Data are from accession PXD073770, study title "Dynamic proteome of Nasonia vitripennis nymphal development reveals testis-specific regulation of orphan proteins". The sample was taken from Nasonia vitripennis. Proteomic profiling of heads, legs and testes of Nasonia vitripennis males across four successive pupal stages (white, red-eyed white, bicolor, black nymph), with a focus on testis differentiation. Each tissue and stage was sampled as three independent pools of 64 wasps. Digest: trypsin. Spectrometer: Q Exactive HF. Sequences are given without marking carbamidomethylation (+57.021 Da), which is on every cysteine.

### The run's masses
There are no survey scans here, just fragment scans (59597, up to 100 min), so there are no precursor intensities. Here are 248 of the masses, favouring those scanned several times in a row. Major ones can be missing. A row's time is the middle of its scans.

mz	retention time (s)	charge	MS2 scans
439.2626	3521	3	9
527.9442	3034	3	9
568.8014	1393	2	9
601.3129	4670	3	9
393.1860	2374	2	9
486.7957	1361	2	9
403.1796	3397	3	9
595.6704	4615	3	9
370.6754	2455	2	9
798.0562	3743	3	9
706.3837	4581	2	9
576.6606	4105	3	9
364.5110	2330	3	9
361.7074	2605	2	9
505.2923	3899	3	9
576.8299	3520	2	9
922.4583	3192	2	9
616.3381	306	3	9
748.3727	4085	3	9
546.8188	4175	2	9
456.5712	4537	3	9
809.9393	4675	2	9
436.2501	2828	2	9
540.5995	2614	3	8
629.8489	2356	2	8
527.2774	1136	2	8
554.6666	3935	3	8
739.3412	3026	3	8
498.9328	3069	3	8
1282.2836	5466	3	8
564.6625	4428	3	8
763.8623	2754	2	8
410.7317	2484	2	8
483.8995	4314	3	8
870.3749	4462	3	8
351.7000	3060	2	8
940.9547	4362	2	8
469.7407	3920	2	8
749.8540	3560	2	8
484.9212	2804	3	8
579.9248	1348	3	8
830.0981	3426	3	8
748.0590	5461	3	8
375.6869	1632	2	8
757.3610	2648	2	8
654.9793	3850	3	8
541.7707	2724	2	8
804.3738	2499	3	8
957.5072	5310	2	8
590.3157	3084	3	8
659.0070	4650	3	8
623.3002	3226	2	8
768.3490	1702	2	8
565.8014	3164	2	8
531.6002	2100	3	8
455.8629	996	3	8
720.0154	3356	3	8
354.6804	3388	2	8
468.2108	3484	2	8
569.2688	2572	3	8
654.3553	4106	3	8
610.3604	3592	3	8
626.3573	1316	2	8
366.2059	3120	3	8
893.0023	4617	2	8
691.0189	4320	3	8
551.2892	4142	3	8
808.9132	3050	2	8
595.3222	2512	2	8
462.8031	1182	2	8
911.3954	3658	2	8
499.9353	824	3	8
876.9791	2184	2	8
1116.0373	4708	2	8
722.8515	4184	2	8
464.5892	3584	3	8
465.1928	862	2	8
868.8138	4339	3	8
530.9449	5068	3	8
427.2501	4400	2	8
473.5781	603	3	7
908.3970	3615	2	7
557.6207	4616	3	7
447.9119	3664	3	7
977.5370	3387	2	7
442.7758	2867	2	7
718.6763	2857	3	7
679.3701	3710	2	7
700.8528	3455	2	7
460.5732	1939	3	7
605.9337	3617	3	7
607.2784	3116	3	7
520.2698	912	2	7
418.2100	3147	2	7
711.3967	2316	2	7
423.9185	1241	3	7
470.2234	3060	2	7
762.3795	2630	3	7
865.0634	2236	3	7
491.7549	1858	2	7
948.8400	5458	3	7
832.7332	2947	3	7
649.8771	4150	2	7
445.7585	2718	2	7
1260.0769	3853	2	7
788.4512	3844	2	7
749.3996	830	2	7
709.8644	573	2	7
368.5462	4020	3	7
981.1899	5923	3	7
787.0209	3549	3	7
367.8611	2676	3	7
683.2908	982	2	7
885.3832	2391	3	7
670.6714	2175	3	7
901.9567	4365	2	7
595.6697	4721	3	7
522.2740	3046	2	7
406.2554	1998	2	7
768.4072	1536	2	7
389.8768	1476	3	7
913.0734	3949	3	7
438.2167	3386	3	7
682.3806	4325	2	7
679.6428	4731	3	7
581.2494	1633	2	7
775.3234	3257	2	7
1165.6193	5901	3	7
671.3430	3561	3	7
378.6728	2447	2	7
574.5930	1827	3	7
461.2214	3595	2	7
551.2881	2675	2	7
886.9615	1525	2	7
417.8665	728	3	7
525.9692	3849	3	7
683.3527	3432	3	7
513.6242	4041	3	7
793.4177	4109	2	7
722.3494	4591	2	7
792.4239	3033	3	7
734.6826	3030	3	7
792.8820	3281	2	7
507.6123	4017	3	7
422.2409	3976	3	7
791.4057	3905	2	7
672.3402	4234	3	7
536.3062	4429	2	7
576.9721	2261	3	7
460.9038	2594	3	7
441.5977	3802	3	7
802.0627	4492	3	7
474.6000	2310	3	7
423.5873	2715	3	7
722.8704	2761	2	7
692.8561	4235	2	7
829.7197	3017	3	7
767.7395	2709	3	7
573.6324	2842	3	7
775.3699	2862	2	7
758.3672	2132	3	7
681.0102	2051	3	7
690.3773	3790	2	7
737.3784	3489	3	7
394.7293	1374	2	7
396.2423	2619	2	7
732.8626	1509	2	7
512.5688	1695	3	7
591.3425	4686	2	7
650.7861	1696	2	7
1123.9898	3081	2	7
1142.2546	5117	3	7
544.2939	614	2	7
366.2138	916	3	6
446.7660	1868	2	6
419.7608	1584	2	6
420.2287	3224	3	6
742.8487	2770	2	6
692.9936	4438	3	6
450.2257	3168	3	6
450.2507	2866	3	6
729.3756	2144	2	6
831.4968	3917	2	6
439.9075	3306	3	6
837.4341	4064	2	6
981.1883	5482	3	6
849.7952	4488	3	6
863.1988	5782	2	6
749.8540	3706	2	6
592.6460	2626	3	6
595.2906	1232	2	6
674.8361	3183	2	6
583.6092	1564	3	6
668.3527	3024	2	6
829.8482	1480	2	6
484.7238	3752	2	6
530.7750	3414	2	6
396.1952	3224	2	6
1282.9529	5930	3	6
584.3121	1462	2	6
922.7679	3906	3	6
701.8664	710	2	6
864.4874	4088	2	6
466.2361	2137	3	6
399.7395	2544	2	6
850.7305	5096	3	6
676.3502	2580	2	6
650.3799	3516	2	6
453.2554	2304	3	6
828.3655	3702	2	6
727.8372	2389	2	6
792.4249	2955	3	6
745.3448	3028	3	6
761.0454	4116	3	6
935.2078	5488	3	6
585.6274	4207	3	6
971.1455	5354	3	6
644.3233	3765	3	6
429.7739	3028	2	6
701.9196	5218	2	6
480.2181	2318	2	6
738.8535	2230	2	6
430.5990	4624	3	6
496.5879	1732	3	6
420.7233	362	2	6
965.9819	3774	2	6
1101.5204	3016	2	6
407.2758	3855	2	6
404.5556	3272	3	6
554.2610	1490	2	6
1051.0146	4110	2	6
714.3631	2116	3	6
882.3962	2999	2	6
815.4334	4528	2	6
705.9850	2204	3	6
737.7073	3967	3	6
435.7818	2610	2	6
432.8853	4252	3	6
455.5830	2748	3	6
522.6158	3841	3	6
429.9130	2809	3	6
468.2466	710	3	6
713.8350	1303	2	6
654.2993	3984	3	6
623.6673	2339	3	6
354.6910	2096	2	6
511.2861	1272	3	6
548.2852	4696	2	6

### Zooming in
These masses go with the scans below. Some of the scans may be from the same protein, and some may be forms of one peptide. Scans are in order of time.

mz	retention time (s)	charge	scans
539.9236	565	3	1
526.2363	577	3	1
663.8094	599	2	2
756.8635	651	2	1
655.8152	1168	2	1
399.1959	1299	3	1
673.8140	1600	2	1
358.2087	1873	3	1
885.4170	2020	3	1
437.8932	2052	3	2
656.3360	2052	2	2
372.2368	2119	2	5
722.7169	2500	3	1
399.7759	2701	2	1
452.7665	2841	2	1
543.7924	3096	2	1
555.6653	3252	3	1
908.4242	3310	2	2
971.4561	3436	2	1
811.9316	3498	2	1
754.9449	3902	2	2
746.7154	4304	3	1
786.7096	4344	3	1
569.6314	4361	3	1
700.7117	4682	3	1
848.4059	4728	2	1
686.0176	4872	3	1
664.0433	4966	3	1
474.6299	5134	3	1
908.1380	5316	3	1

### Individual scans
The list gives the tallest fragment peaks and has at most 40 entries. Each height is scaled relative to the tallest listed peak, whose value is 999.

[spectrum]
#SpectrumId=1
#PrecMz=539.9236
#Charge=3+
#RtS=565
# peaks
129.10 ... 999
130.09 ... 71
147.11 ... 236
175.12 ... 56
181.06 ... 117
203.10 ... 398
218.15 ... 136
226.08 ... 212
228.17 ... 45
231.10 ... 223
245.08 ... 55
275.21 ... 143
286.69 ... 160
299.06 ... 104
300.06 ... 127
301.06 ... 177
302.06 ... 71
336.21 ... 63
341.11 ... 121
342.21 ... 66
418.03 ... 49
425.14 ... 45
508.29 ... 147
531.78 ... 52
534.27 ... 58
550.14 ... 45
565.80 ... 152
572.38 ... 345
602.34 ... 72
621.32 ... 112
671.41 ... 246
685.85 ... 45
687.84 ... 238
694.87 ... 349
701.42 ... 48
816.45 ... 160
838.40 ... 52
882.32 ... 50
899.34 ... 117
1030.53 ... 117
Best candidate: ENDEDAKDEPTVKK [high]
From: Exosome RNA helicase MTR4 (100116475, A0A7M7G698)
Interpreted peaks: 129.10 = y1-H2O, 130.09 = y1-NH3, 147.11 = y1, 226.08 = b2-H2O, 275.21 = y2, 286.69 = y5^2, 341.11 = b3-H2O, 342.21 = y6-H2O^2, 508.29 = y9^2, 565.80 = y10^2, 572.38 = y5, 621.32 = y11-H2O^2, 687.84 = y12^2, 701.42 = y6, 816.45 = y7, 899.34 = b8-H2O

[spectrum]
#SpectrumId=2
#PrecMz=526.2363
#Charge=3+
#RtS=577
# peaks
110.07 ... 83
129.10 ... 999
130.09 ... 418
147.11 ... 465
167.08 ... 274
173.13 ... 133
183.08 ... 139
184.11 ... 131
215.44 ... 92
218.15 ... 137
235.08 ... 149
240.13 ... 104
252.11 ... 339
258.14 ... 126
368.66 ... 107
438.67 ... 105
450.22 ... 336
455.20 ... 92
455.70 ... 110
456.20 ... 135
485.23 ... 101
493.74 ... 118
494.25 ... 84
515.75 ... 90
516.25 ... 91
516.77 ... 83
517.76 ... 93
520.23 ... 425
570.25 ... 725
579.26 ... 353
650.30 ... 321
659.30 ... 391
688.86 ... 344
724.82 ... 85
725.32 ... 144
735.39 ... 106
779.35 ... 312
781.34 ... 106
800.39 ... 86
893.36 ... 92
Best candidate: QMGRNPNEAESSEK [fairly high]
From: SGTA homodimerisation domain-containing protein (A0A7M7R4I9)
Interpreted peaks: 129.10 = y1-H2O, 130.09 = y1-NH3, 147.11 = y1, 258.14 = y2-H2O, 450.22 = y4, 455.20 = b8-H2O^2, 455.70 = b8-NH3^2, 456.20 = b4-NH3, 520.23 = parent-H2O^3, 570.25 = b5-NH3, 579.26 = y5, 650.30 = y6, 659.30 = y12^2, 724.82 = y13^2, 725.32 = y13^2 M+1, 779.35 = y7, 781.34 = b7-NH3

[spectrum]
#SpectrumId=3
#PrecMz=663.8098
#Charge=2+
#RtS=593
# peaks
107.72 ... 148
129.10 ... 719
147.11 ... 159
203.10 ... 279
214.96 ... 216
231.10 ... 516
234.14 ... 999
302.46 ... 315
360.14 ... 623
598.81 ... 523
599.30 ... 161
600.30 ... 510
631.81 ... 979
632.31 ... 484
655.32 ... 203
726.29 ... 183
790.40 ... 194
Best candidate: TEEIKM[Oxidation]ETDSK [high]
From: DZF domain-containing protein (A0A7M7Q2H5)
Interpreted peaks: 129.10 = y1-H2O, 147.11 = y1, 203.10 = a2, 231.10 = b2, 234.14 = y2, 360.14 = b3, 631.81 = parent-CH4SO^2, 726.29 = y6

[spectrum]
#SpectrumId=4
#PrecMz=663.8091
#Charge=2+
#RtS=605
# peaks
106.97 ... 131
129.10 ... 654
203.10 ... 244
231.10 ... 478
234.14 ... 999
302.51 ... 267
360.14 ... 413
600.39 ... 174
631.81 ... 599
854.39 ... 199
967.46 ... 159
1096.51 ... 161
Same precursor as scan 3 and at about the same time. Recurring here: scan 3's b2, b3 and y2.
Best candidate: TEEIKM[Oxidation]ETDSK [fairly high]
From: DZF domain-containing protein (A0A7M7Q2H5)
Interpreted peaks: 129.10 = y1-H2O, 203.10 = a2, 231.10 = b2, 234.14 = y2, 360.14 = b3, 631.81 = parent-CH4SO^2, 854.39 = y7, 967.46 = y8, 1096.51 = y9

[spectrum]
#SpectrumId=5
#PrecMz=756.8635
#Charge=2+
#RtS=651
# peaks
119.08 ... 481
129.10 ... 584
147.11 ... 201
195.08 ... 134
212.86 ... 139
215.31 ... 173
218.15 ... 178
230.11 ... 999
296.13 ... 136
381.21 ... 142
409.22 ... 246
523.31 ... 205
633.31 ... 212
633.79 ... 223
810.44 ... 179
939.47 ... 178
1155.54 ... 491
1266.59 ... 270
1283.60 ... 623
Best candidate: TQQSEEAKTEYAK [high]
From: Formin-binding protein 1-like (A0A7M7T6V5)
Interpreted peaks: 129.10 = y1-H2O, 147.11 = y1, 218.15 = y2, 230.11 = b2, 381.21 = y3, 633.31 = y11-H2O^2, 633.79 = y11-NH3^2, 810.44 = y7, 939.47 = y8, 1155.54 = y10, 1266.59 = y11-NH3, 1283.60 = y11

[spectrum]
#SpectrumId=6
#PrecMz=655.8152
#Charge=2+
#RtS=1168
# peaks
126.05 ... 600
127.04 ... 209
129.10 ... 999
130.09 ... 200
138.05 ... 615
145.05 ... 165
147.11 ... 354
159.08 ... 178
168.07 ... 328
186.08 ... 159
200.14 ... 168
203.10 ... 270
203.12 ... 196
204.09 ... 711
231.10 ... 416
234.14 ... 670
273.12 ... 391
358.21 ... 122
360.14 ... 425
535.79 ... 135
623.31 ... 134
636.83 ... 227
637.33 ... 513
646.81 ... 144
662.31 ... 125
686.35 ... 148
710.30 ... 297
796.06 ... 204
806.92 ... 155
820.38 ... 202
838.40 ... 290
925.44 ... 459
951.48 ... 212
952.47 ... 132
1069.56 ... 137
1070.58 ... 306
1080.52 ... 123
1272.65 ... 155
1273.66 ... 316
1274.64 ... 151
Relative to scan 4, the neutral mass is about 15.99 Da lighter. Shared peaks include scan 4's b2, b3 and y2. Shifted by that mass: that scan's y7 to 838.40, y8 to 951.48, y9 to 1080.52.
Best candidate: TEEIKMETDSK [fairly high]
From: DZF domain-containing protein (A0A7M7Q2H5)
Interpreted peaks: 129.10 = y1-H2O, 130.09 = y1-NH3, 147.11 = y1, 203.10 = a2, 231.10 = b2, 234.14 = y2, 360.14 = b3, 646.81 = parent-H2O^2, 710.30 = y6, 820.38 = y7-H2O, 838.40 = y7, 951.48 = y8, 1080.52 = y9

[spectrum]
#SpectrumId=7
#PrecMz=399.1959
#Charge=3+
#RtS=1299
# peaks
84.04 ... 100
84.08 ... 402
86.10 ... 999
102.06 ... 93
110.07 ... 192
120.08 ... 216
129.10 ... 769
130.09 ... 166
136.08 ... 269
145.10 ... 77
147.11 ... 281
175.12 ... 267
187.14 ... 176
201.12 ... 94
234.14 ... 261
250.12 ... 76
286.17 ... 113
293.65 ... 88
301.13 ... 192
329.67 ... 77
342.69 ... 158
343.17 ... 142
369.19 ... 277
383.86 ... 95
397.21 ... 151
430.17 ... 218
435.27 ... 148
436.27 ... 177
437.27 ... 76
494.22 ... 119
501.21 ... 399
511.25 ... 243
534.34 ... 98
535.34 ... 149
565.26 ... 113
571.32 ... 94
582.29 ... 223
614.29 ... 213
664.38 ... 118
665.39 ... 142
Best candidate: YHEALANYSK [high]
From: SGTA homodimerisation domain-containing protein (A0A7M7R4I9)
Interpreted peaks: 84.04 = imm E-H2O, 84.08 = imm K-NH3, 86.10 = imm L/I, 102.06 = imm E, 110.07 = imm H, 129.10 = y1-H2O, 130.09 = y1-NH3, 136.08 = imm Y, 147.11 = y1, 234.14 = y2, 301.13 = b2, 343.17 = b6^2, 397.21 = y3, 430.17 = b3, 494.22 = y4-NH3, 501.21 = b4, 511.25 = y4, 565.26 = y5-NH3, 582.29 = y5, 614.29 = b5

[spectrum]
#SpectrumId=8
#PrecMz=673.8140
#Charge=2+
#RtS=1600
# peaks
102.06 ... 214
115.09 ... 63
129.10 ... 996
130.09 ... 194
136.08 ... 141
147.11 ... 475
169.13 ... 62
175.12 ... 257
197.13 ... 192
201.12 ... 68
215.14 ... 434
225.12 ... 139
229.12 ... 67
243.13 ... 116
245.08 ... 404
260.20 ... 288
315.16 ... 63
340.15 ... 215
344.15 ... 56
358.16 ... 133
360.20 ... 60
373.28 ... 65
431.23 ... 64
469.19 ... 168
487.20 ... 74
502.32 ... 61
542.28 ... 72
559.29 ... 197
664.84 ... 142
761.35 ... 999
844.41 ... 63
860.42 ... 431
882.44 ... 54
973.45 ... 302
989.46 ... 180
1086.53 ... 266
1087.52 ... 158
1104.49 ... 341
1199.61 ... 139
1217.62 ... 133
Best candidate: ELDEVSDQAGQR [high]
From: Formin-binding protein 1-like (A0A7M7T6V5)
Interpreted peaks: 102.06 = a1, 175.12 = y1, 201.12 = int. LD-CO, 215.14 = a2, 225.12 = b2-H2O, 229.12 = int. LD, 243.13 = b2, 245.08 = int. DE, 340.15 = b3-H2O, 344.15 = int. DEV, 358.16 = b3, 360.20 = y3, 431.23 = y4, 469.19 = b4-H2O, 487.20 = b4, 559.29 = y5, 761.35 = y7, 860.42 = y8, 989.46 = y9, 1104.49 = y10
Likely interfering peptide: KGESQTNVEILK (2+, m/z 673.37): 147.11 = y1, 260.20 = y2, 315.16 = b3, 373.28 = y3, 502.32 = y4, 844.41 = b8, 973.45 = b9, 1086.53 = b10

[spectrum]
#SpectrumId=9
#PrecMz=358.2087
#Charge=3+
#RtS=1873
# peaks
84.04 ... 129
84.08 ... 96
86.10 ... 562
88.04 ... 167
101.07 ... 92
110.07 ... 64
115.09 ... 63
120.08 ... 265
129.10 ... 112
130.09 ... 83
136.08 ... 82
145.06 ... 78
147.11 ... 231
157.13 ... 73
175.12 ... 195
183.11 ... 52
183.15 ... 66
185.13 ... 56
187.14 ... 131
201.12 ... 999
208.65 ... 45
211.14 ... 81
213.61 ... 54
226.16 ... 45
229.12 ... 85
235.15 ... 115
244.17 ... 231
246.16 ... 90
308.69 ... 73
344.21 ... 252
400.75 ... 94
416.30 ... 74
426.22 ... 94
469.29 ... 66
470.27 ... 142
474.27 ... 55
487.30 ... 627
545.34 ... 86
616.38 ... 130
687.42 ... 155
Best candidate: QKAEAEKLR [low]
From: Uncharacterized protein (A0A7M7QLD2), if the peptide is right
Interpreted peaks: 84.04 = imm E-H2O, 84.08 = imm K-NH3, 86.10 = imm L/I, 101.07 = a1, 120.08 = b2-H2O^2, 175.12 = y1, 208.65 = y3^2, 308.69 = y5^2, 416.30 = y3, 545.34 = y4, 616.38 = y5

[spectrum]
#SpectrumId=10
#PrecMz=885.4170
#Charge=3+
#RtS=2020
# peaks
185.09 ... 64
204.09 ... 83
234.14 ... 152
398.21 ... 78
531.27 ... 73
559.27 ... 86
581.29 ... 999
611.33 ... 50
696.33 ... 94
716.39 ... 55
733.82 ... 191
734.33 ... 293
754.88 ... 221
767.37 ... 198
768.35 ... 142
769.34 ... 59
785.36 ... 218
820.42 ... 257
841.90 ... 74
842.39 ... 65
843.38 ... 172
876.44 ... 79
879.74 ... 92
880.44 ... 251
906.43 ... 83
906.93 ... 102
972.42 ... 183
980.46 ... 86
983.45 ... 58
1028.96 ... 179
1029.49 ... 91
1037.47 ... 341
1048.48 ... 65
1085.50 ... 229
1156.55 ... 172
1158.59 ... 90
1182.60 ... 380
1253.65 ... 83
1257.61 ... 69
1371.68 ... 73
Best candidate: IGNHHHAIKDCNTALEFDPSYSK [high]
From: SGTA homodimerisation domain-containing protein (A0A7M7R4I9)
Interpreted peaks: 185.09 = int. PS, 234.14 = y2, 559.27 = b5, 581.29 = y5, 696.33 = b6, 767.37 = b7, 785.36 = b14^2, 841.90 = b15^2, 843.38 = y7, 879.74 = parent-NH3^3, 880.44 = b8, 906.43 = b16^2, 906.93 = b16^2 M+1, 972.42 = y8, 1028.96 = b18-NH3^2, 1037.47 = b18^2, 1048.48 = y18^2, 1085.50 = y9, 1156.55 = y10, 1257.61 = y11

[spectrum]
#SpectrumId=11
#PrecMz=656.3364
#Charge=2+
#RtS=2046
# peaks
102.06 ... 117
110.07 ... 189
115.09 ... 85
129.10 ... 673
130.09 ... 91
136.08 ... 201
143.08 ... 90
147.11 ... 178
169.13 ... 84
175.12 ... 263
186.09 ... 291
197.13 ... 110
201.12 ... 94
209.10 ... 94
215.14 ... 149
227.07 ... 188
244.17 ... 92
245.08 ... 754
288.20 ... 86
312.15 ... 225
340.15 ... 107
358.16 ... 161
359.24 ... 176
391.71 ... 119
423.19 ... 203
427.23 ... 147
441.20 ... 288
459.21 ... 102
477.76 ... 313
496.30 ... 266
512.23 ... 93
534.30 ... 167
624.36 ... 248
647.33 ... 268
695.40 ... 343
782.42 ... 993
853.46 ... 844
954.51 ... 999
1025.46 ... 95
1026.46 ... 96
Best candidate: EDITASAQHALR [high]
From: DZF domain-containing protein (A0A7M7Q2H5)
Interpreted peaks: 102.06 = a1, 110.07 = imm H, 175.12 = y1, 197.13 = int. IT-H2O, 209.10 = int. HA, 215.14 = int. IT, 227.07 = b2-H2O, 245.08 = b2, 288.20 = y2, 340.15 = b3-H2O, 358.16 = b3, 359.24 = y3, 391.71 = y7^2, 427.23 = y8^2, 441.20 = b4-H2O, 459.21 = b4, 477.76 = y9^2, 496.30 = y4, 512.23 = b5-H2O, 534.30 = y10^2, 624.36 = y5, 647.33 = parent-H2O^2, 695.40 = y6, 782.42 = y7, 853.46 = y8, 954.51 = y9

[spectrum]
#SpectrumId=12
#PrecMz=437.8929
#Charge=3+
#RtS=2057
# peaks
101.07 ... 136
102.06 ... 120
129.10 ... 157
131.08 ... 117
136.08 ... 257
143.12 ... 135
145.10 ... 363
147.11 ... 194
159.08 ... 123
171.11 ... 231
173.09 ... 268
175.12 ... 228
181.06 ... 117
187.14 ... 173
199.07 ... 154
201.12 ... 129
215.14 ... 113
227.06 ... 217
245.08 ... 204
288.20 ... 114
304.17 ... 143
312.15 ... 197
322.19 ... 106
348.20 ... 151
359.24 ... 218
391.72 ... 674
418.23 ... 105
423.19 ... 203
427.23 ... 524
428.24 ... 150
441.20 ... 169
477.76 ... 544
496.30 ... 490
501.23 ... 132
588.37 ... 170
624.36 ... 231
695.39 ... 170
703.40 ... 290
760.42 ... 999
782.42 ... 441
Same neutral mass as scan 11, in a different charge state and at about the same time. Shared peaks include that scan's y3, y4, y5, y6, y7, y7^2, y8^2 and y9^2.
Best candidate: EDITASAQHALR [high]
From: DZF domain-containing protein (A0A7M7Q2H5)
Interpreted peaks: 101.07 = imm Q, 102.06 = a1, 131.08 = int. AS-CO, 145.10 = int. TA-CO, 159.08 = int. AS, 173.09 = int. TA, 175.12 = y1, 187.14 = int. IT-CO, 215.14 = int. IT, 227.06 = b2-H2O, 245.08 = b2, 288.20 = y2, 304.17 = y5-NH3^2, 322.19 = int. HAL, 348.20 = y6^2, 359.24 = y3, 391.72 = y7^2, 418.23 = y8-H2O^2, 427.23 = y8^2, 441.20 = b4-H2O, 477.76 = y9^2, 496.30 = y4, 624.36 = y5, 695.39 = y6, 782.42 = y7

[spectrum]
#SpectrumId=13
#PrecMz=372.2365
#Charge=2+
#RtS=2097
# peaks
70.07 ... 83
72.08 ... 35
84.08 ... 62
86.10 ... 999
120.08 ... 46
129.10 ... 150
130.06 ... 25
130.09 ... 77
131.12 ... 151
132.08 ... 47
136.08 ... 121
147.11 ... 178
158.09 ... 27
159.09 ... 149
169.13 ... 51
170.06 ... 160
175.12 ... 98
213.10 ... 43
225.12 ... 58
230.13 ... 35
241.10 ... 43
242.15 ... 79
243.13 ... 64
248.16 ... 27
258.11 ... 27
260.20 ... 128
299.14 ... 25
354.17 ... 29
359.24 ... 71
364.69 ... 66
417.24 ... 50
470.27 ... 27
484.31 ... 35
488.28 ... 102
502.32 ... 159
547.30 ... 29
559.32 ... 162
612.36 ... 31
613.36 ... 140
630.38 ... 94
Best candidate: LGAELIK [low]; else LGAEILK [very low]
Leucine and isoleucine cannot be told apart here.
From: Formin-binding protein 1-like (A0A7M7T6V5), if the peptide is right
Interpreted peaks for the leading candidate: 84.08 = imm K-NH3, 86.10 = imm L/I, 129.10 = y1-H2O, 130.09 = y1-NH3, 147.11 = y1, 225.12 = int. EL-H2O, 242.15 = b3, 243.13 = int. EL, 258.11 = int. GAE, 260.20 = y2, 484.31 = y4-H2O, 502.32 = y4, 612.36 = y6-H2O, 613.36 = y6-NH3, 630.38 = y6

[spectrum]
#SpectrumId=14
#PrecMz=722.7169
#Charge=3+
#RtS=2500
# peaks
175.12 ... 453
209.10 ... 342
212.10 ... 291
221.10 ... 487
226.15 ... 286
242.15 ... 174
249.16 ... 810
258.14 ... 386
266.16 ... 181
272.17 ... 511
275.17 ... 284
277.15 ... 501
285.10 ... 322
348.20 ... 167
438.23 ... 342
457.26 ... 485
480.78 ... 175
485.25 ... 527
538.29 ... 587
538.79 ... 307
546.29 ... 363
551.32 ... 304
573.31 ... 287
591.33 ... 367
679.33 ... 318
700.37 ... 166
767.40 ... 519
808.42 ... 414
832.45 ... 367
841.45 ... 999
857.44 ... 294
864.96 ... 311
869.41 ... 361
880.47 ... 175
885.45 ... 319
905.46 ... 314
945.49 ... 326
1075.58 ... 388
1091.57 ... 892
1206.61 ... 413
Best candidate: LYAHPLHKDPNLTDLYQK [high]
From: Exosome RNA helicase MTR4 (100116475, A0A7M7G698)
Interpreted peaks: 209.10 = int. AH, 212.10 = int. PN, 249.16 = a2, 258.14 = y2-NH3, 266.16 = int. HK, 275.17 = y2, 277.15 = b2, 348.20 = b3, 438.23 = y3, 457.26 = a4, 480.78 = b8^2, 485.25 = b4, 538.29 = b9^2, 546.29 = y9^2, 551.32 = y4, 591.33 = int. PLHKD, 700.37 = b12^2, 767.40 = y6, 808.42 = b14^2, 832.45 = b7, 841.45 = y14^2, 864.96 = b15^2, 880.47 = y7, 945.49 = y16^2, 1075.58 = b9, 1091.57 = y9, 1206.61 = y10

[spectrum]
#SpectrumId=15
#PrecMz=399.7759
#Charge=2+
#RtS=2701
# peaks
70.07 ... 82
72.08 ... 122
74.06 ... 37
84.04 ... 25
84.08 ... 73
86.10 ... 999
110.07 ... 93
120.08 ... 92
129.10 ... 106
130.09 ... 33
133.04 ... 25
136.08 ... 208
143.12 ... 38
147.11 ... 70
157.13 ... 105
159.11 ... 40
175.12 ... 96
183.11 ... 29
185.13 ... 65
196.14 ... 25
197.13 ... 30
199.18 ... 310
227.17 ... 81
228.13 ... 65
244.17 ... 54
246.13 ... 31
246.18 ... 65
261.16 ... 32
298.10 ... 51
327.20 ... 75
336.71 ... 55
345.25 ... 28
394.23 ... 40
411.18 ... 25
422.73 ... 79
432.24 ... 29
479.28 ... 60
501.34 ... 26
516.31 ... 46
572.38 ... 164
Best candidate: LLAGVVVK [fairly high]
From: FAM192A/Fyv6 N-terminal domain-containing protein (100122645, A0A7M7G7E9)
Interpreted peaks: 72.08 = imm V, 84.08 = imm K-NH3, 86.10 = imm L/I, 129.10 = y1-H2O, 130.09 = y1-NH3, 147.11 = y1, 157.13 = int. LA-CO, 185.13 = int. LA, 199.18 = a2, 227.17 = b2, 228.13 = int. AGV, 246.18 = y2, 327.20 = int. AGVV, 345.25 = y3, 501.34 = y5, 572.38 = y6

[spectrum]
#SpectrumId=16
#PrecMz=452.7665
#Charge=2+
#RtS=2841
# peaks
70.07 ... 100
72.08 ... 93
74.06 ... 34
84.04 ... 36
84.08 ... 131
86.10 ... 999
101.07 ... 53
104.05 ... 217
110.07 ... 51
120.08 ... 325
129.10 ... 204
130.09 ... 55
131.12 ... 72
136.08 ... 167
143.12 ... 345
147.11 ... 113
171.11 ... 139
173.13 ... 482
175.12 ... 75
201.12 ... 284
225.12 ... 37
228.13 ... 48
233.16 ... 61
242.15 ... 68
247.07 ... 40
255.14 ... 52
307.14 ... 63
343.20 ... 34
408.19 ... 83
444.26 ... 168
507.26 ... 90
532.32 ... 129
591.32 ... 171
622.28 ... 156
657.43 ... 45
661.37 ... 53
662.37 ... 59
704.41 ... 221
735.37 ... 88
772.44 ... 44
Best candidate: TVLFTAPR [high]
From: Exosome RNA helicase MTR4 (100116475, A0A7M7G698)
Interpreted peaks: 70.07 = imm P, 72.08 = imm V, 74.06 = a1, 86.10 = imm L/I, 120.08 = imm F, 173.13 = a2, 175.12 = y1, 201.12 = b2, 255.14 = y2-NH3, 343.20 = y3, 444.26 = y4, 591.32 = y5, 704.41 = y6
Likely interfering peptide: GLLDVTCK (2+, m/z 453.24): 147.11 = y1, 171.11 = b2, 307.14 = y2, 408.19 = y3, 507.26 = y4, 622.28 = y5, 735.37 = y6

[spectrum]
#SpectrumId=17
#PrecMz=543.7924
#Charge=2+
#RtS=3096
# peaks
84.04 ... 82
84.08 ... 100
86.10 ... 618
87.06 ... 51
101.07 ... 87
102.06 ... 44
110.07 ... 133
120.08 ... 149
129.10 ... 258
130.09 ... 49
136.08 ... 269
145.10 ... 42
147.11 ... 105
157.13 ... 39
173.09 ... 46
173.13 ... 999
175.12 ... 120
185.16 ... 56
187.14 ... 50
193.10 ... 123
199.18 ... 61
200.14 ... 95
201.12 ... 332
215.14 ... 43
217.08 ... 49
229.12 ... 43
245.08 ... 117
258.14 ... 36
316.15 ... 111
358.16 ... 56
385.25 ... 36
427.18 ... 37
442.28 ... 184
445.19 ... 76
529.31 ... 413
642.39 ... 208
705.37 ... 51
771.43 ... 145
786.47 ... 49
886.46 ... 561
Best candidate: SIDELSGPLR [high]
From: Exosome RNA helicase MTR4 (100116475, A0A7M7G698)
Interpreted peaks: 84.04 = imm E-H2O, 86.10 = imm L/I, 102.06 = imm E, 173.13 = a2, 175.12 = y1, 201.12 = b2, 217.08 = int. DE-CO, 229.12 = int. ID, 245.08 = int. DE, 258.14 = int. LSG, 316.15 = b3, 358.16 = int. IDE, 385.25 = y3, 427.18 = b4-H2O, 442.28 = y4, 445.19 = b4, 529.31 = y5, 642.39 = y6, 771.43 = y7, 886.46 = y8

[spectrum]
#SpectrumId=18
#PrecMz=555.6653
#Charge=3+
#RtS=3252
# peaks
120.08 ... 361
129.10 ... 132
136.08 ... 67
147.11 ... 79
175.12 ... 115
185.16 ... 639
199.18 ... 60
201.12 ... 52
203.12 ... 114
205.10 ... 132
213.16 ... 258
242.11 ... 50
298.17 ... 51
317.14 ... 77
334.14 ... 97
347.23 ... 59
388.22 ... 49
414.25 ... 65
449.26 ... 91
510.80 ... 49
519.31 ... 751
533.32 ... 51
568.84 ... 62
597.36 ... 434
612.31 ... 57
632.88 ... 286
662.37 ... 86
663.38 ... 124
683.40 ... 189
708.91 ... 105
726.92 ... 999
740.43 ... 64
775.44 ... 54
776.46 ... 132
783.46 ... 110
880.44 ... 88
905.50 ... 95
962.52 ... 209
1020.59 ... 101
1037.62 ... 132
Best candidate: VLSTAGVPLSPGAALRR [high]
From: DZF domain-containing protein (A0A7M7Q2H5)
Interpreted peaks: 175.12 = y1, 185.16 = a2, 201.12 = int. LS, 213.16 = b2, 242.11 = int. SPG, 298.17 = int. PLS, 317.14 = int. STAG, 414.25 = y8^2, 510.80 = y10-NH3^2, 519.31 = y10^2, 568.84 = y11^2, 597.36 = y12^2, 632.88 = y13^2, 683.40 = y14^2, 726.92 = y15^2, 783.46 = y16^2, 1020.59 = y10-NH3, 1037.62 = y10

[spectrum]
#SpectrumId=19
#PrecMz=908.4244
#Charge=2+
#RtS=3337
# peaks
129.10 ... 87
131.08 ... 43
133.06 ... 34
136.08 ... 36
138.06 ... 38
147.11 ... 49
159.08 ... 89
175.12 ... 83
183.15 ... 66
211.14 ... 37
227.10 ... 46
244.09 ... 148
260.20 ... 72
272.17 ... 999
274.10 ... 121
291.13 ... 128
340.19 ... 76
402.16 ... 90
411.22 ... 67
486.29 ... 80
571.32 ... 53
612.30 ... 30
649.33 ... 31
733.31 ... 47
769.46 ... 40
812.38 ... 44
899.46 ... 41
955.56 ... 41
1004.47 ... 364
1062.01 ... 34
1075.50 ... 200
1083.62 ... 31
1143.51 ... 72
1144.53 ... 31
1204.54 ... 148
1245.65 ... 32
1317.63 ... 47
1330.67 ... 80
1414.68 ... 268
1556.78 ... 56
Best candidate: SADQPIEAPEEVYDPR [high]
From: FAM192A/Fyv6 N-terminal domain-containing protein (100122645, A0A7M7G7E9)
Interpreted peaks: 131.08 = a2, 136.08 = imm Y, 159.08 = b2, 175.12 = y1, 183.15 = int. PI-CO, 211.14 = int. PI, 227.10 = int. PE, 244.09 = int. DQ, 272.17 = y2, 274.10 = b3, 340.19 = int. PIE, 402.16 = b4, 411.22 = int. PIEA, 612.30 = b6, 649.33 = y5, 733.31 = int. PEEVYD, 812.38 = b8, 1004.47 = y8, 1075.50 = y9, 1204.54 = y10, 1317.63 = y11, 1414.68 = y12
Likely interfering peptide: VRLSDVVSVQSCPEIK (2+, m/z 908.49): 147.11 = y1, 260.20 = y2, 486.29 = y4, 571.32 = b5, 769.46 = b7, 955.56 = b9, 1083.62 = b10, 1245.65 = y11, 1330.67 = b12, 1556.78 = b14

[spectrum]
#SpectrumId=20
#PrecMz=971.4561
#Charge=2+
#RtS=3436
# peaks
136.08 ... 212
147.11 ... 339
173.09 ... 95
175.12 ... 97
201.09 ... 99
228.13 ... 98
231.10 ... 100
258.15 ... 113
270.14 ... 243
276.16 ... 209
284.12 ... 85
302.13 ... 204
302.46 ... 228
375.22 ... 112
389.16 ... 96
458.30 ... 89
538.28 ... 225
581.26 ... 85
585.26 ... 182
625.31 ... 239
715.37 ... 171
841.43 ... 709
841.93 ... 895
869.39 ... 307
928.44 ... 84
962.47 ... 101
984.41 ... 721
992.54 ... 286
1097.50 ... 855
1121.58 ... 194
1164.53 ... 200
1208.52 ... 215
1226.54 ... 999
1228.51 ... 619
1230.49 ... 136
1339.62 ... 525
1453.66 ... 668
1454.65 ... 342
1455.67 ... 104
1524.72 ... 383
Best candidate: VSTEANLELDEDSYVEK selected as M+1 [high]
From: Exosome RNA helicase MTR4 (100116475, A0A7M7G698)
Interpreted peaks: 136.08 = imm Y, 147.11 = y1, 173.09 = int. EA-CO, 201.09 = int. EA, 228.13 = int. NL, 231.10 = int. TE, 258.15 = y2-H2O, 270.14 = b3-H2O, 276.16 = y2, 284.12 = int. TEA-H2O, 302.13 = int. TEA, 375.22 = y3, 389.16 = int. STEA, 538.28 = y4, 585.26 = b6-NH3, 625.31 = y5, 715.37 = b7, 869.39 = y7, 984.41 = y8, 1097.50 = y9, 1208.52 = y10-H2O, 1226.54 = y10, 1339.62 = y11, 1453.66 = y12, 1524.72 = y13

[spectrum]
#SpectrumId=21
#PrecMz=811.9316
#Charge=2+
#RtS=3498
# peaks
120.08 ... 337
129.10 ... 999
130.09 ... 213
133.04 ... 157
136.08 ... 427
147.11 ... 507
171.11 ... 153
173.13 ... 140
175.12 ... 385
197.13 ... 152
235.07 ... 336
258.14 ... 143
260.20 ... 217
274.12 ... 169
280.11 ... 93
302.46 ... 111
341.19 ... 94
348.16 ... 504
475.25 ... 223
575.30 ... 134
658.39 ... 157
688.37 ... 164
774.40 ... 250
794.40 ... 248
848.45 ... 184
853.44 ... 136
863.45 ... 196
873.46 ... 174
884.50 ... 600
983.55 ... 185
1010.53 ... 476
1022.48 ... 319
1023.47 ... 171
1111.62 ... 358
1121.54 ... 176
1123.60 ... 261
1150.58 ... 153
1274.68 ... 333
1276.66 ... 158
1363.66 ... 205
Best candidate: RLAYCTAADVIELK [fairly high]
From: Exosome RNA helicase MTR4 (100116475, A0A7M7G698)
Interpreted peaks: 129.10 = y1-H2O, 130.09 = y1-NH3, 133.04 = imm C(cam), 136.08 = imm Y, 147.11 = y1, 260.20 = y2, 1022.48 = b9, 1121.54 = b10, 1363.66 = b12

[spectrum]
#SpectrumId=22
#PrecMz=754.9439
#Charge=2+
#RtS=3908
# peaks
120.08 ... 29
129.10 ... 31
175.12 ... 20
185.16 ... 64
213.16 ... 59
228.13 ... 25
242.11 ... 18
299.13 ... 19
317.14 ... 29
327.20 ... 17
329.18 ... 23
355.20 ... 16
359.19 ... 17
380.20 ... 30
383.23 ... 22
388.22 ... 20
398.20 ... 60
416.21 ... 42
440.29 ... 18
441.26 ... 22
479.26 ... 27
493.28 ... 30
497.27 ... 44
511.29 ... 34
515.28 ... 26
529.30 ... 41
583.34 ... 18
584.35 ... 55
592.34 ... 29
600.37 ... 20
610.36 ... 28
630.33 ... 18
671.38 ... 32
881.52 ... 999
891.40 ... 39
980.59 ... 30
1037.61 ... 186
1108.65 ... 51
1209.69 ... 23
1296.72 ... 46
Against scan 18, this peptide measures about 156.10 Da lighter. The peaks in common include that scan's b2 and y1. Shifted by that mass, divided by the ion's charge: scan 18's y10 to 881.52 (y9 here), y10^2 to 441.26 (y9^2 here).
Best candidate: VLSTAGVPLSPGAALR [high]
From: DZF domain-containing protein (A0A7M7Q2H5)
Interpreted peaks: 175.12 = y1, 185.16 = a2, 213.16 = b2, 228.13 = int. AGV, 242.11 = int. SPG, 317.14 = int. STAG, 329.18 = int. TAGV, 355.20 = int. LSPG, 383.23 = b4-H2O, 441.26 = y9^2, 511.29 = b6-H2O, 529.30 = b6, 584.35 = y6, 610.36 = b7-H2O, 671.38 = y7, 881.52 = y9, 980.59 = y10, 1037.61 = y11, 1108.65 = y12, 1209.69 = y13, 1296.72 = y14

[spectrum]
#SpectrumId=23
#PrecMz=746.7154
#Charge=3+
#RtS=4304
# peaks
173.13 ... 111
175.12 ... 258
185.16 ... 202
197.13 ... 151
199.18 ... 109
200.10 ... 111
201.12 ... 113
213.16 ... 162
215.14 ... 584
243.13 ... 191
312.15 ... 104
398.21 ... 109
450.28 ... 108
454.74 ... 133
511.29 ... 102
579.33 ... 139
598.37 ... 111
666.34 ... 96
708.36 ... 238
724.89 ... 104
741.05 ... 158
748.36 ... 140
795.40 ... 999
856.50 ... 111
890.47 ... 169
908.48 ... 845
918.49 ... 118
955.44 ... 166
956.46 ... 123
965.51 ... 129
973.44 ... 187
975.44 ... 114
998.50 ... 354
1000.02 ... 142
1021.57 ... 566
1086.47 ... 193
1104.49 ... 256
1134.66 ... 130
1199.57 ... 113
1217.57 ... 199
Best candidate: ELSEEEKQMIILSEEFKR [high]
From: Cytoplasmic dynein 1 intermediate chain (100122948, A0A7M7IMQ9)
Interpreted peaks: 173.13 = int. LS-CO, 175.12 = y1, 201.12 = int. LS, 215.14 = a2, 243.13 = b2, 312.15 = b3-H2O, 398.21 = y6^2, 450.28 = y3, 454.74 = y7^2, 511.29 = y8^2, 579.33 = y4, 708.36 = y5, 741.05 = parent-NH3^3, 795.40 = y6, 890.47 = y14^2, 908.48 = y7, 955.44 = b8-H2O, 973.44 = b8, 998.50 = y16^2, 1021.57 = y8, 1086.47 = b9-H2O, 1104.49 = b9, 1134.66 = y9, 1199.57 = b10-H2O, 1217.57 = b10

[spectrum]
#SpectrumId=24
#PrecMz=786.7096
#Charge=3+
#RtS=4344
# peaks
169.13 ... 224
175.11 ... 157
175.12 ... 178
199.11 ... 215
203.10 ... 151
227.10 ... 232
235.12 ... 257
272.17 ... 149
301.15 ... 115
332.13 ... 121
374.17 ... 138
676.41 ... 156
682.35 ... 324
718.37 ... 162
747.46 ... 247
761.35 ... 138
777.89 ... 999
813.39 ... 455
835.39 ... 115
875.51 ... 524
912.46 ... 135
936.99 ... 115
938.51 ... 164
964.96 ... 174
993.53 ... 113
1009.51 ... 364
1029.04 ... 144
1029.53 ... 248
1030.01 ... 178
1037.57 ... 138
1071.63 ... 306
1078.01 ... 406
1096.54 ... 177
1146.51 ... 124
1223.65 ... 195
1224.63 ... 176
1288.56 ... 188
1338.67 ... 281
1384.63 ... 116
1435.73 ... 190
Best candidate: TTPEFIFHCQSPVMSTTFAR selected as M+1 [high]
From: Cytoplasmic dynein 1 intermediate chain (100122948, A0A7M7IMQ9)
Interpreted peaks: 175.11 = a2, 175.12 = y1, 203.10 = b2, 374.17 = int. PEF, 682.35 = y6, 761.35 = y13^2, 813.39 = y7, 912.46 = y8, 964.96 = y16^2, 1009.51 = y9, 1078.01 = y18^2, 1096.54 = y10, 1384.63 = y12

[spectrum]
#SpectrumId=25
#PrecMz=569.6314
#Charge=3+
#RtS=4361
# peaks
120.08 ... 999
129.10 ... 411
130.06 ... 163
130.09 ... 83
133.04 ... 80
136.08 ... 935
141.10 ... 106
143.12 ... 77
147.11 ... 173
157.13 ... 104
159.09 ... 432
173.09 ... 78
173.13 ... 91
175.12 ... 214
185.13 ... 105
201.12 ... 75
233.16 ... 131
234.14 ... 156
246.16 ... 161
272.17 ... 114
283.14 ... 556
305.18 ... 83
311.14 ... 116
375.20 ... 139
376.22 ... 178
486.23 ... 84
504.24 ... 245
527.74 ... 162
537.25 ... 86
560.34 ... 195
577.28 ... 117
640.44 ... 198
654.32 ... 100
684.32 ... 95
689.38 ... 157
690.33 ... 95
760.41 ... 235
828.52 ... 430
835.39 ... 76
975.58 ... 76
Best candidate: RNFGTNNITESNVIK [fairly high]
Interpreted peaks: 120.08 = imm F, 129.10 = y1-H2O, 130.09 = y1-NH3, 147.11 = y1, 560.34 = y5, 689.38 = y6, 690.33 = b6

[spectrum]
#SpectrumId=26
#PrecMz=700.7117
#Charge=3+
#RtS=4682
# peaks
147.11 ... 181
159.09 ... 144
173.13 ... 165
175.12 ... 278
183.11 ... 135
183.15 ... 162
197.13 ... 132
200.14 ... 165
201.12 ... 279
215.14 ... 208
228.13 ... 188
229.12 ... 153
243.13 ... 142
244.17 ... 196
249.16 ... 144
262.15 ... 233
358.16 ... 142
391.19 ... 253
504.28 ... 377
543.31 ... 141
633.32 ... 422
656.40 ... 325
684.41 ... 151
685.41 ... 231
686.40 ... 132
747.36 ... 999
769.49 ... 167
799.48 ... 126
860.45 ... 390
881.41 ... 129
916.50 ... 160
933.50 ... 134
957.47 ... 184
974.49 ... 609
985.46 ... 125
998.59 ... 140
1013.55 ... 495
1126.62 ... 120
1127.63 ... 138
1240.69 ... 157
Best candidate: LKTEAILEDINLNEIESR [high]
From: Exosome RNA helicase MTR4 (100116475, A0A7M7G698)
Interpreted peaks: 175.12 = y1, 201.12 = int. DI-CO, 215.14 = int. LE-CO, 228.13 = b4-NH3^2, 229.12 = int. DI, 243.13 = int. LE, 262.15 = y2, 358.16 = int. LED, 391.19 = y3, 504.28 = y4, 543.31 = b5, 633.32 = y5, 656.40 = b6, 747.36 = y6, 769.49 = b7, 860.45 = y7, 957.47 = y8-NH3, 974.49 = y8, 1013.55 = b9, 1126.62 = b10, 1127.63 = b10 M+1, 1240.69 = b11

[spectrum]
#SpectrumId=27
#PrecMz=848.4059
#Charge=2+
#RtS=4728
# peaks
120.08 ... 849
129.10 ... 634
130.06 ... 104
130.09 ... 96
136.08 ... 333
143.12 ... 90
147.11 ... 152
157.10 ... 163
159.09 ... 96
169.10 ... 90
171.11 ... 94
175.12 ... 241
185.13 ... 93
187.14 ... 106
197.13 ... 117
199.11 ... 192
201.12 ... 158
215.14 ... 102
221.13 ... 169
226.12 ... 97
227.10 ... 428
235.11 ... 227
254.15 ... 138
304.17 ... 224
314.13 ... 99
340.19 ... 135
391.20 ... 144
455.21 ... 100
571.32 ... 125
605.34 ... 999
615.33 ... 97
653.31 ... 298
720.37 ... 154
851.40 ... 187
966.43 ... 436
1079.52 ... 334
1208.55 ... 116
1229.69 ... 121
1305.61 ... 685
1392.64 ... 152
Best candidate: GVFSPEIDMDPAYVR [high]
From: DNA/RNA non-specific endonuclease/pyrophosphatase/phosphodiesterase domain-containing protein (A0A7M7G380)
Interpreted peaks: 120.08 = imm F, 129.10 = a2, 136.08 = imm Y, 157.10 = b2, 169.10 = int. PA, 175.12 = y1, 199.11 = int. PE-CO, 227.10 = int. PE, 235.11 = int. FS, 304.17 = b3, 314.13 = int. SPE, 340.19 = int. PEI, 391.20 = b4, 455.21 = int. PEID, 605.34 = y5, 653.31 = y11^2, 720.37 = y6, 851.40 = y7, 966.43 = y8, 1079.52 = y9, 1208.55 = y10, 1305.61 = y11, 1392.64 = y12

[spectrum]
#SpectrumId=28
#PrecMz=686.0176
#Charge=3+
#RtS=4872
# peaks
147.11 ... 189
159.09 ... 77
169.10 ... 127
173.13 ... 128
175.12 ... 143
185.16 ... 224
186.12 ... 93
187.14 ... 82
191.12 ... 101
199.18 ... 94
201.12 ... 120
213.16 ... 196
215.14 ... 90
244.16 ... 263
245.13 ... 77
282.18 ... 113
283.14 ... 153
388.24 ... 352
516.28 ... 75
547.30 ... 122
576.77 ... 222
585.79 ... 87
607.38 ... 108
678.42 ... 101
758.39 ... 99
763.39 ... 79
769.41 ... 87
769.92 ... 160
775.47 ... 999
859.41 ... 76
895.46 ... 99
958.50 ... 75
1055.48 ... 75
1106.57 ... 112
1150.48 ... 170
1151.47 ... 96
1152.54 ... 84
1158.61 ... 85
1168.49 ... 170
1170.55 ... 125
Best candidate: GKFQFAGDDDSIPALFSIK [fairly high]
From: DNA/RNA non-specific endonuclease/pyrophosphatase/phosphodiesterase domain-containing protein (A0A7M7G380)
Interpreted peaks: 147.11 = y1, 169.10 = b2-NH3, 173.13 = int. SI-CO, 186.12 = b2, 201.12 = int. SI, 282.18 = int. IPA, 388.24 = y7^2, 516.28 = int. PALFS, 607.38 = y5, 678.42 = y6, 775.47 = y7, 1150.48 = b11-H2O, 1151.47 = b11-NH3, 1168.49 = b11

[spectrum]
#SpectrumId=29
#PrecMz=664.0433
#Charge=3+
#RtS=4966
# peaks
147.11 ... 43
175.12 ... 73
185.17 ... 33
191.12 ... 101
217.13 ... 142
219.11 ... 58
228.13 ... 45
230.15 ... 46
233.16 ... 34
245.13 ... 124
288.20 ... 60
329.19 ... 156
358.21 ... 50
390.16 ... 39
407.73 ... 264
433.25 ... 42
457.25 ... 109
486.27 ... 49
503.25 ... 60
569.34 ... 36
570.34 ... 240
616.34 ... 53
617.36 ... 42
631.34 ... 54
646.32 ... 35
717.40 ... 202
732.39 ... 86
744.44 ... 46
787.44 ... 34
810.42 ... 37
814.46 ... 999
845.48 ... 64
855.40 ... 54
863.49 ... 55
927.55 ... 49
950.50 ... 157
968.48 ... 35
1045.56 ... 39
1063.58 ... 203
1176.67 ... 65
Best candidate: AFLTKPEYLLPFLQPGR [high]
From: Exosome RNA helicase MTR4 (100116475, A0A7M7G698)
Interpreted peaks: 175.12 = y1, 191.12 = a2, 217.13 = int. PF-CO, 219.11 = b2, 230.15 = int. TK, 245.13 = int. PF, 329.19 = y3, 358.21 = int. LPF, 390.16 = int. PEY, 407.73 = y7^2, 433.25 = b4, 457.25 = y4, 486.27 = int. PFLQ, 503.25 = int. PEYL, 570.34 = y5, 616.34 = int. PEYLL, 717.40 = y6, 787.44 = b7, 814.46 = y7, 927.55 = y8, 950.50 = b8, 1063.58 = b9, 1176.67 = b10

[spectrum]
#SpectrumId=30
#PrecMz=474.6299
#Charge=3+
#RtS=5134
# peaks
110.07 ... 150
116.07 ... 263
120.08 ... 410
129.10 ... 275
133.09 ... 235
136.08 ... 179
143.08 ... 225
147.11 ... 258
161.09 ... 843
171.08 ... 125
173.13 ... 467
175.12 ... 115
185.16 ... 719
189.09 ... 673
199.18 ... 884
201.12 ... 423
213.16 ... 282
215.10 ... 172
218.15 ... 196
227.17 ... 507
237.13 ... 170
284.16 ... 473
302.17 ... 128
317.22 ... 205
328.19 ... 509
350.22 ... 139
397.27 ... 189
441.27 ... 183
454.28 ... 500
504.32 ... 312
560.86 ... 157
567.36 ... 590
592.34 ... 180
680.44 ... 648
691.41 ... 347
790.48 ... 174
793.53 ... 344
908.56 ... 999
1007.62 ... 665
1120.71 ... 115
Best candidate: TSIIVDILLHVAK [high]
From: Exosome RNA helicase MTR4 (100116475, A0A7M7G698)
Interpreted peaks: 110.07 = imm H, 129.10 = y1-H2O, 147.11 = y1, 161.09 = a2, 171.08 = b2-H2O, 185.16 = int. IV-CO, 189.09 = b2, 199.18 = int. II-CO, 201.12 = y2-NH3, 213.16 = int. IV, 215.10 = int. VD, 218.15 = y2, 227.17 = int. II, 237.13 = int. HV, 284.16 = b3-H2O, 302.17 = b3, 317.22 = y3, 328.19 = int. IVD, 350.22 = int. LHV, 397.27 = y7^2, 441.27 = int. IIVD, 454.28 = y4, 504.32 = y9^2, 560.86 = y10^2, 567.36 = y5, 680.44 = y6, 793.53 = y7, 908.56 = y8, 1007.62 = y9, 1120.71 = y10

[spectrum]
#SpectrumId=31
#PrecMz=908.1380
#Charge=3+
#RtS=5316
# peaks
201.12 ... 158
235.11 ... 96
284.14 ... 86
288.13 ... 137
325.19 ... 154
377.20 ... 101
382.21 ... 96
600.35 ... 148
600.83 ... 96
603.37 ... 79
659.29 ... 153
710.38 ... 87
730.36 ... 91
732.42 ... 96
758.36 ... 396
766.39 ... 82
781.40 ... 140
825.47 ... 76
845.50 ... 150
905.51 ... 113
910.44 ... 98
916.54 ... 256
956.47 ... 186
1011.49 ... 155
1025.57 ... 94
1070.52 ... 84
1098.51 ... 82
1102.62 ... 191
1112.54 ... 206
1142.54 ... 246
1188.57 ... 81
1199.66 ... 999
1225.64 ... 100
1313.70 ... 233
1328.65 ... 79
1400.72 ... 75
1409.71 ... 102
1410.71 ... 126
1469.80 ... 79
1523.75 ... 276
Best candidate: DLCNRVPTWGPLNPWALELLTEK [high]
From: DZF domain-containing protein (A0A7M7Q2H5)
Interpreted peaks: 201.12 = a2, 284.14 = int. PW, 288.13 = int. TW, 325.19 = int. PLN, 377.20 = y3, 382.21 = int. GPLN, 600.35 = y10^2, 603.37 = y5, 659.29 = b5, 732.42 = y6, 758.36 = b6, 845.50 = y7, 916.54 = y8, 956.47 = b8, 1102.62 = y9, 1142.54 = b9, 1199.66 = y10, 1313.70 = y11, 1409.71 = b12, 1410.71 = b12 M+1, 1523.75 = b13

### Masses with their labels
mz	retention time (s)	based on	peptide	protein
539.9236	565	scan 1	ENDEDAKDEPTVKK	Exosome RNA helicase MTR4 (A0A7M7G698)
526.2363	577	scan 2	QMGRNPNEAESSEK	SGTA homodimerisation domain-containing protein (A0A7M7R4I9)
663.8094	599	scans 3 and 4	TEEIKM[Oxidation]ETDSK	DZF domain-containing protein (A0A7M7Q2H5)
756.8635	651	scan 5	TQQSEEAKTEYAK	Formin-binding protein 1-like (A0A7M7T6V5)
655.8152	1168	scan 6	TEEIKMETDSK	DZF domain-containing protein (A0A7M7Q2H5)
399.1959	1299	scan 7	YHEALANYSK	SGTA homodimerisation domain-containing protein (A0A7M7R4I9)
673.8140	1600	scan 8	ELDEVSDQAGQR	Formin-binding protein 1-like (A0A7M7T6V5)
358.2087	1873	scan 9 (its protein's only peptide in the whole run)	QKAEAEKLR (uncertain)	Uncharacterized protein (A0A7M7QLD2), if the peptide is right (rests on one peptide)
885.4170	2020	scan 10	IGNHHHAIKDCNTALEFDPSYSK	SGTA homodimerisation domain-containing protein (A0A7M7R4I9)
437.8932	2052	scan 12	EDITASAQHALR	DZF domain-containing protein (A0A7M7Q2H5)
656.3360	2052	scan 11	EDITASAQHALR	DZF domain-containing protein (A0A7M7Q2H5)
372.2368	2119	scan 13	LGAELIK (uncertain)	Formin-binding protein 1-like (A0A7M7T6V5), if the peptide is right
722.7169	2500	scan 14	LYAHPLHKDPNLTDLYQK	Exosome RNA helicase MTR4 (A0A7M7G698)
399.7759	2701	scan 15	LLAGVVVK	FAM192A/Fyv6 N-terminal domain-containing protein (A0A7M7G7E9)
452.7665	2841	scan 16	TVLFTAPR	Exosome RNA helicase MTR4 (A0A7M7G698)
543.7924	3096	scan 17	SIDELSGPLR	Exosome RNA helicase MTR4 (A0A7M7G698)
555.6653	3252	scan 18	VLSTAGVPLSPGAALRR	DZF domain-containing protein (A0A7M7Q2H5)
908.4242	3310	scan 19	SADQPIEAPEEVYDPR	FAM192A/Fyv6 N-terminal domain-containing protein (A0A7M7G7E9)
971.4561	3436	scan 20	VSTEANLELDEDSYVEK selected as M+1	Exosome RNA helicase MTR4 (A0A7M7G698)
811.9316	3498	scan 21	RLAYCTAADVIELK	Exosome RNA helicase MTR4 (A0A7M7G698)
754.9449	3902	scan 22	VLSTAGVPLSPGAALR	DZF domain-containing protein (A0A7M7Q2H5)
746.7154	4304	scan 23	ELSEEEKQMIILSEEFKR	Cytoplasmic dynein 1 intermediate chain (A0A7M7IMQ9)
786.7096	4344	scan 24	TTPEFIFHCQSPVMSTTFAR selected as M+1	Cytoplasmic dynein 1 intermediate chain (A0A7M7IMQ9)
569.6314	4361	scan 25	RNFGTNNITESNVIK	-
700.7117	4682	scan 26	LKTEAILEDINLNEIESR	Exosome RNA helicase MTR4 (A0A7M7G698)
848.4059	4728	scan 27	GVFSPEIDMDPAYVR	DNA/RNA non-specific endonuclease/pyrophosphatase/phosphodiesterase domain-containing protein (A0A7M7G380)
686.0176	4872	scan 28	GKFQFAGDDDSIPALFSIK	DNA/RNA non-specific endonuclease/pyrophosphatase/phosphodiesterase domain-containing protein (A0A7M7G380)
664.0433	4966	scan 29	AFLTKPEYLLPFLQPGR	Exosome RNA helicase MTR4 (A0A7M7G698)
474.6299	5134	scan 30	TSIIVDILLHVAK	Exosome RNA helicase MTR4 (A0A7M7G698)
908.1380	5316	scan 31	DLCNRVPTWGPLNPWALELLTEK	DZF domain-containing protein (A0A7M7Q2H5)

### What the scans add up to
- Scans 1, 14, 16, 17, 20, 21, 26, 29 and 30: 9 peptides of Exosome RNA helicase MTR4 (100116475, A0A7M7G698). These scans cover residues 30-61, 460-467, 607-623, 655-667, 763-780, 819-832, 883-892 and 904-920 of its 1001 residues.
- Scans 2, 7 and 10: 3 peptides of SGTA homodimerisation domain-containing protein (A0A7M7R4I9). These scans cover residues 95-104, 126-148 and 284-297 of its 297 residues.
- Scans 3, 4, 6, 11, 12, 18, 22 and 31: 5 peptides of DZF domain-containing protein (A0A7M7Q2H5). These scans cover residues 834-873, 911-922 and 972-982 of its 982 residues.
- Scans 5 and 8: 2 peptides of Formin-binding protein 1-like (A0A7M7T6V5). These scans cover residues 74-85 and 178-190 of its 608 residues. Scan 13 may belong here too.
- Scans 15 and 19: 2 peptides of FAM192A/Fyv6 N-terminal domain-containing protein (100122645, A0A7M7G7E9). These scans cover residues 27-42 and 146-153 of its 259 residues.
- Scans 23 and 24: 2 peptides of Cytoplasmic dynein 1 intermediate chain (100122948, A0A7M7IMQ9). These scans cover residues 276-293 and 392-411 of its 723 residues.
- Scans 27 and 28: 2 peptides of DNA/RNA non-specific endonuclease/pyrophosphatase/phosphodiesterase domain-containing protein (A0A7M7G380). These scans cover residues 99-117 and 205-219 of its 421 residues.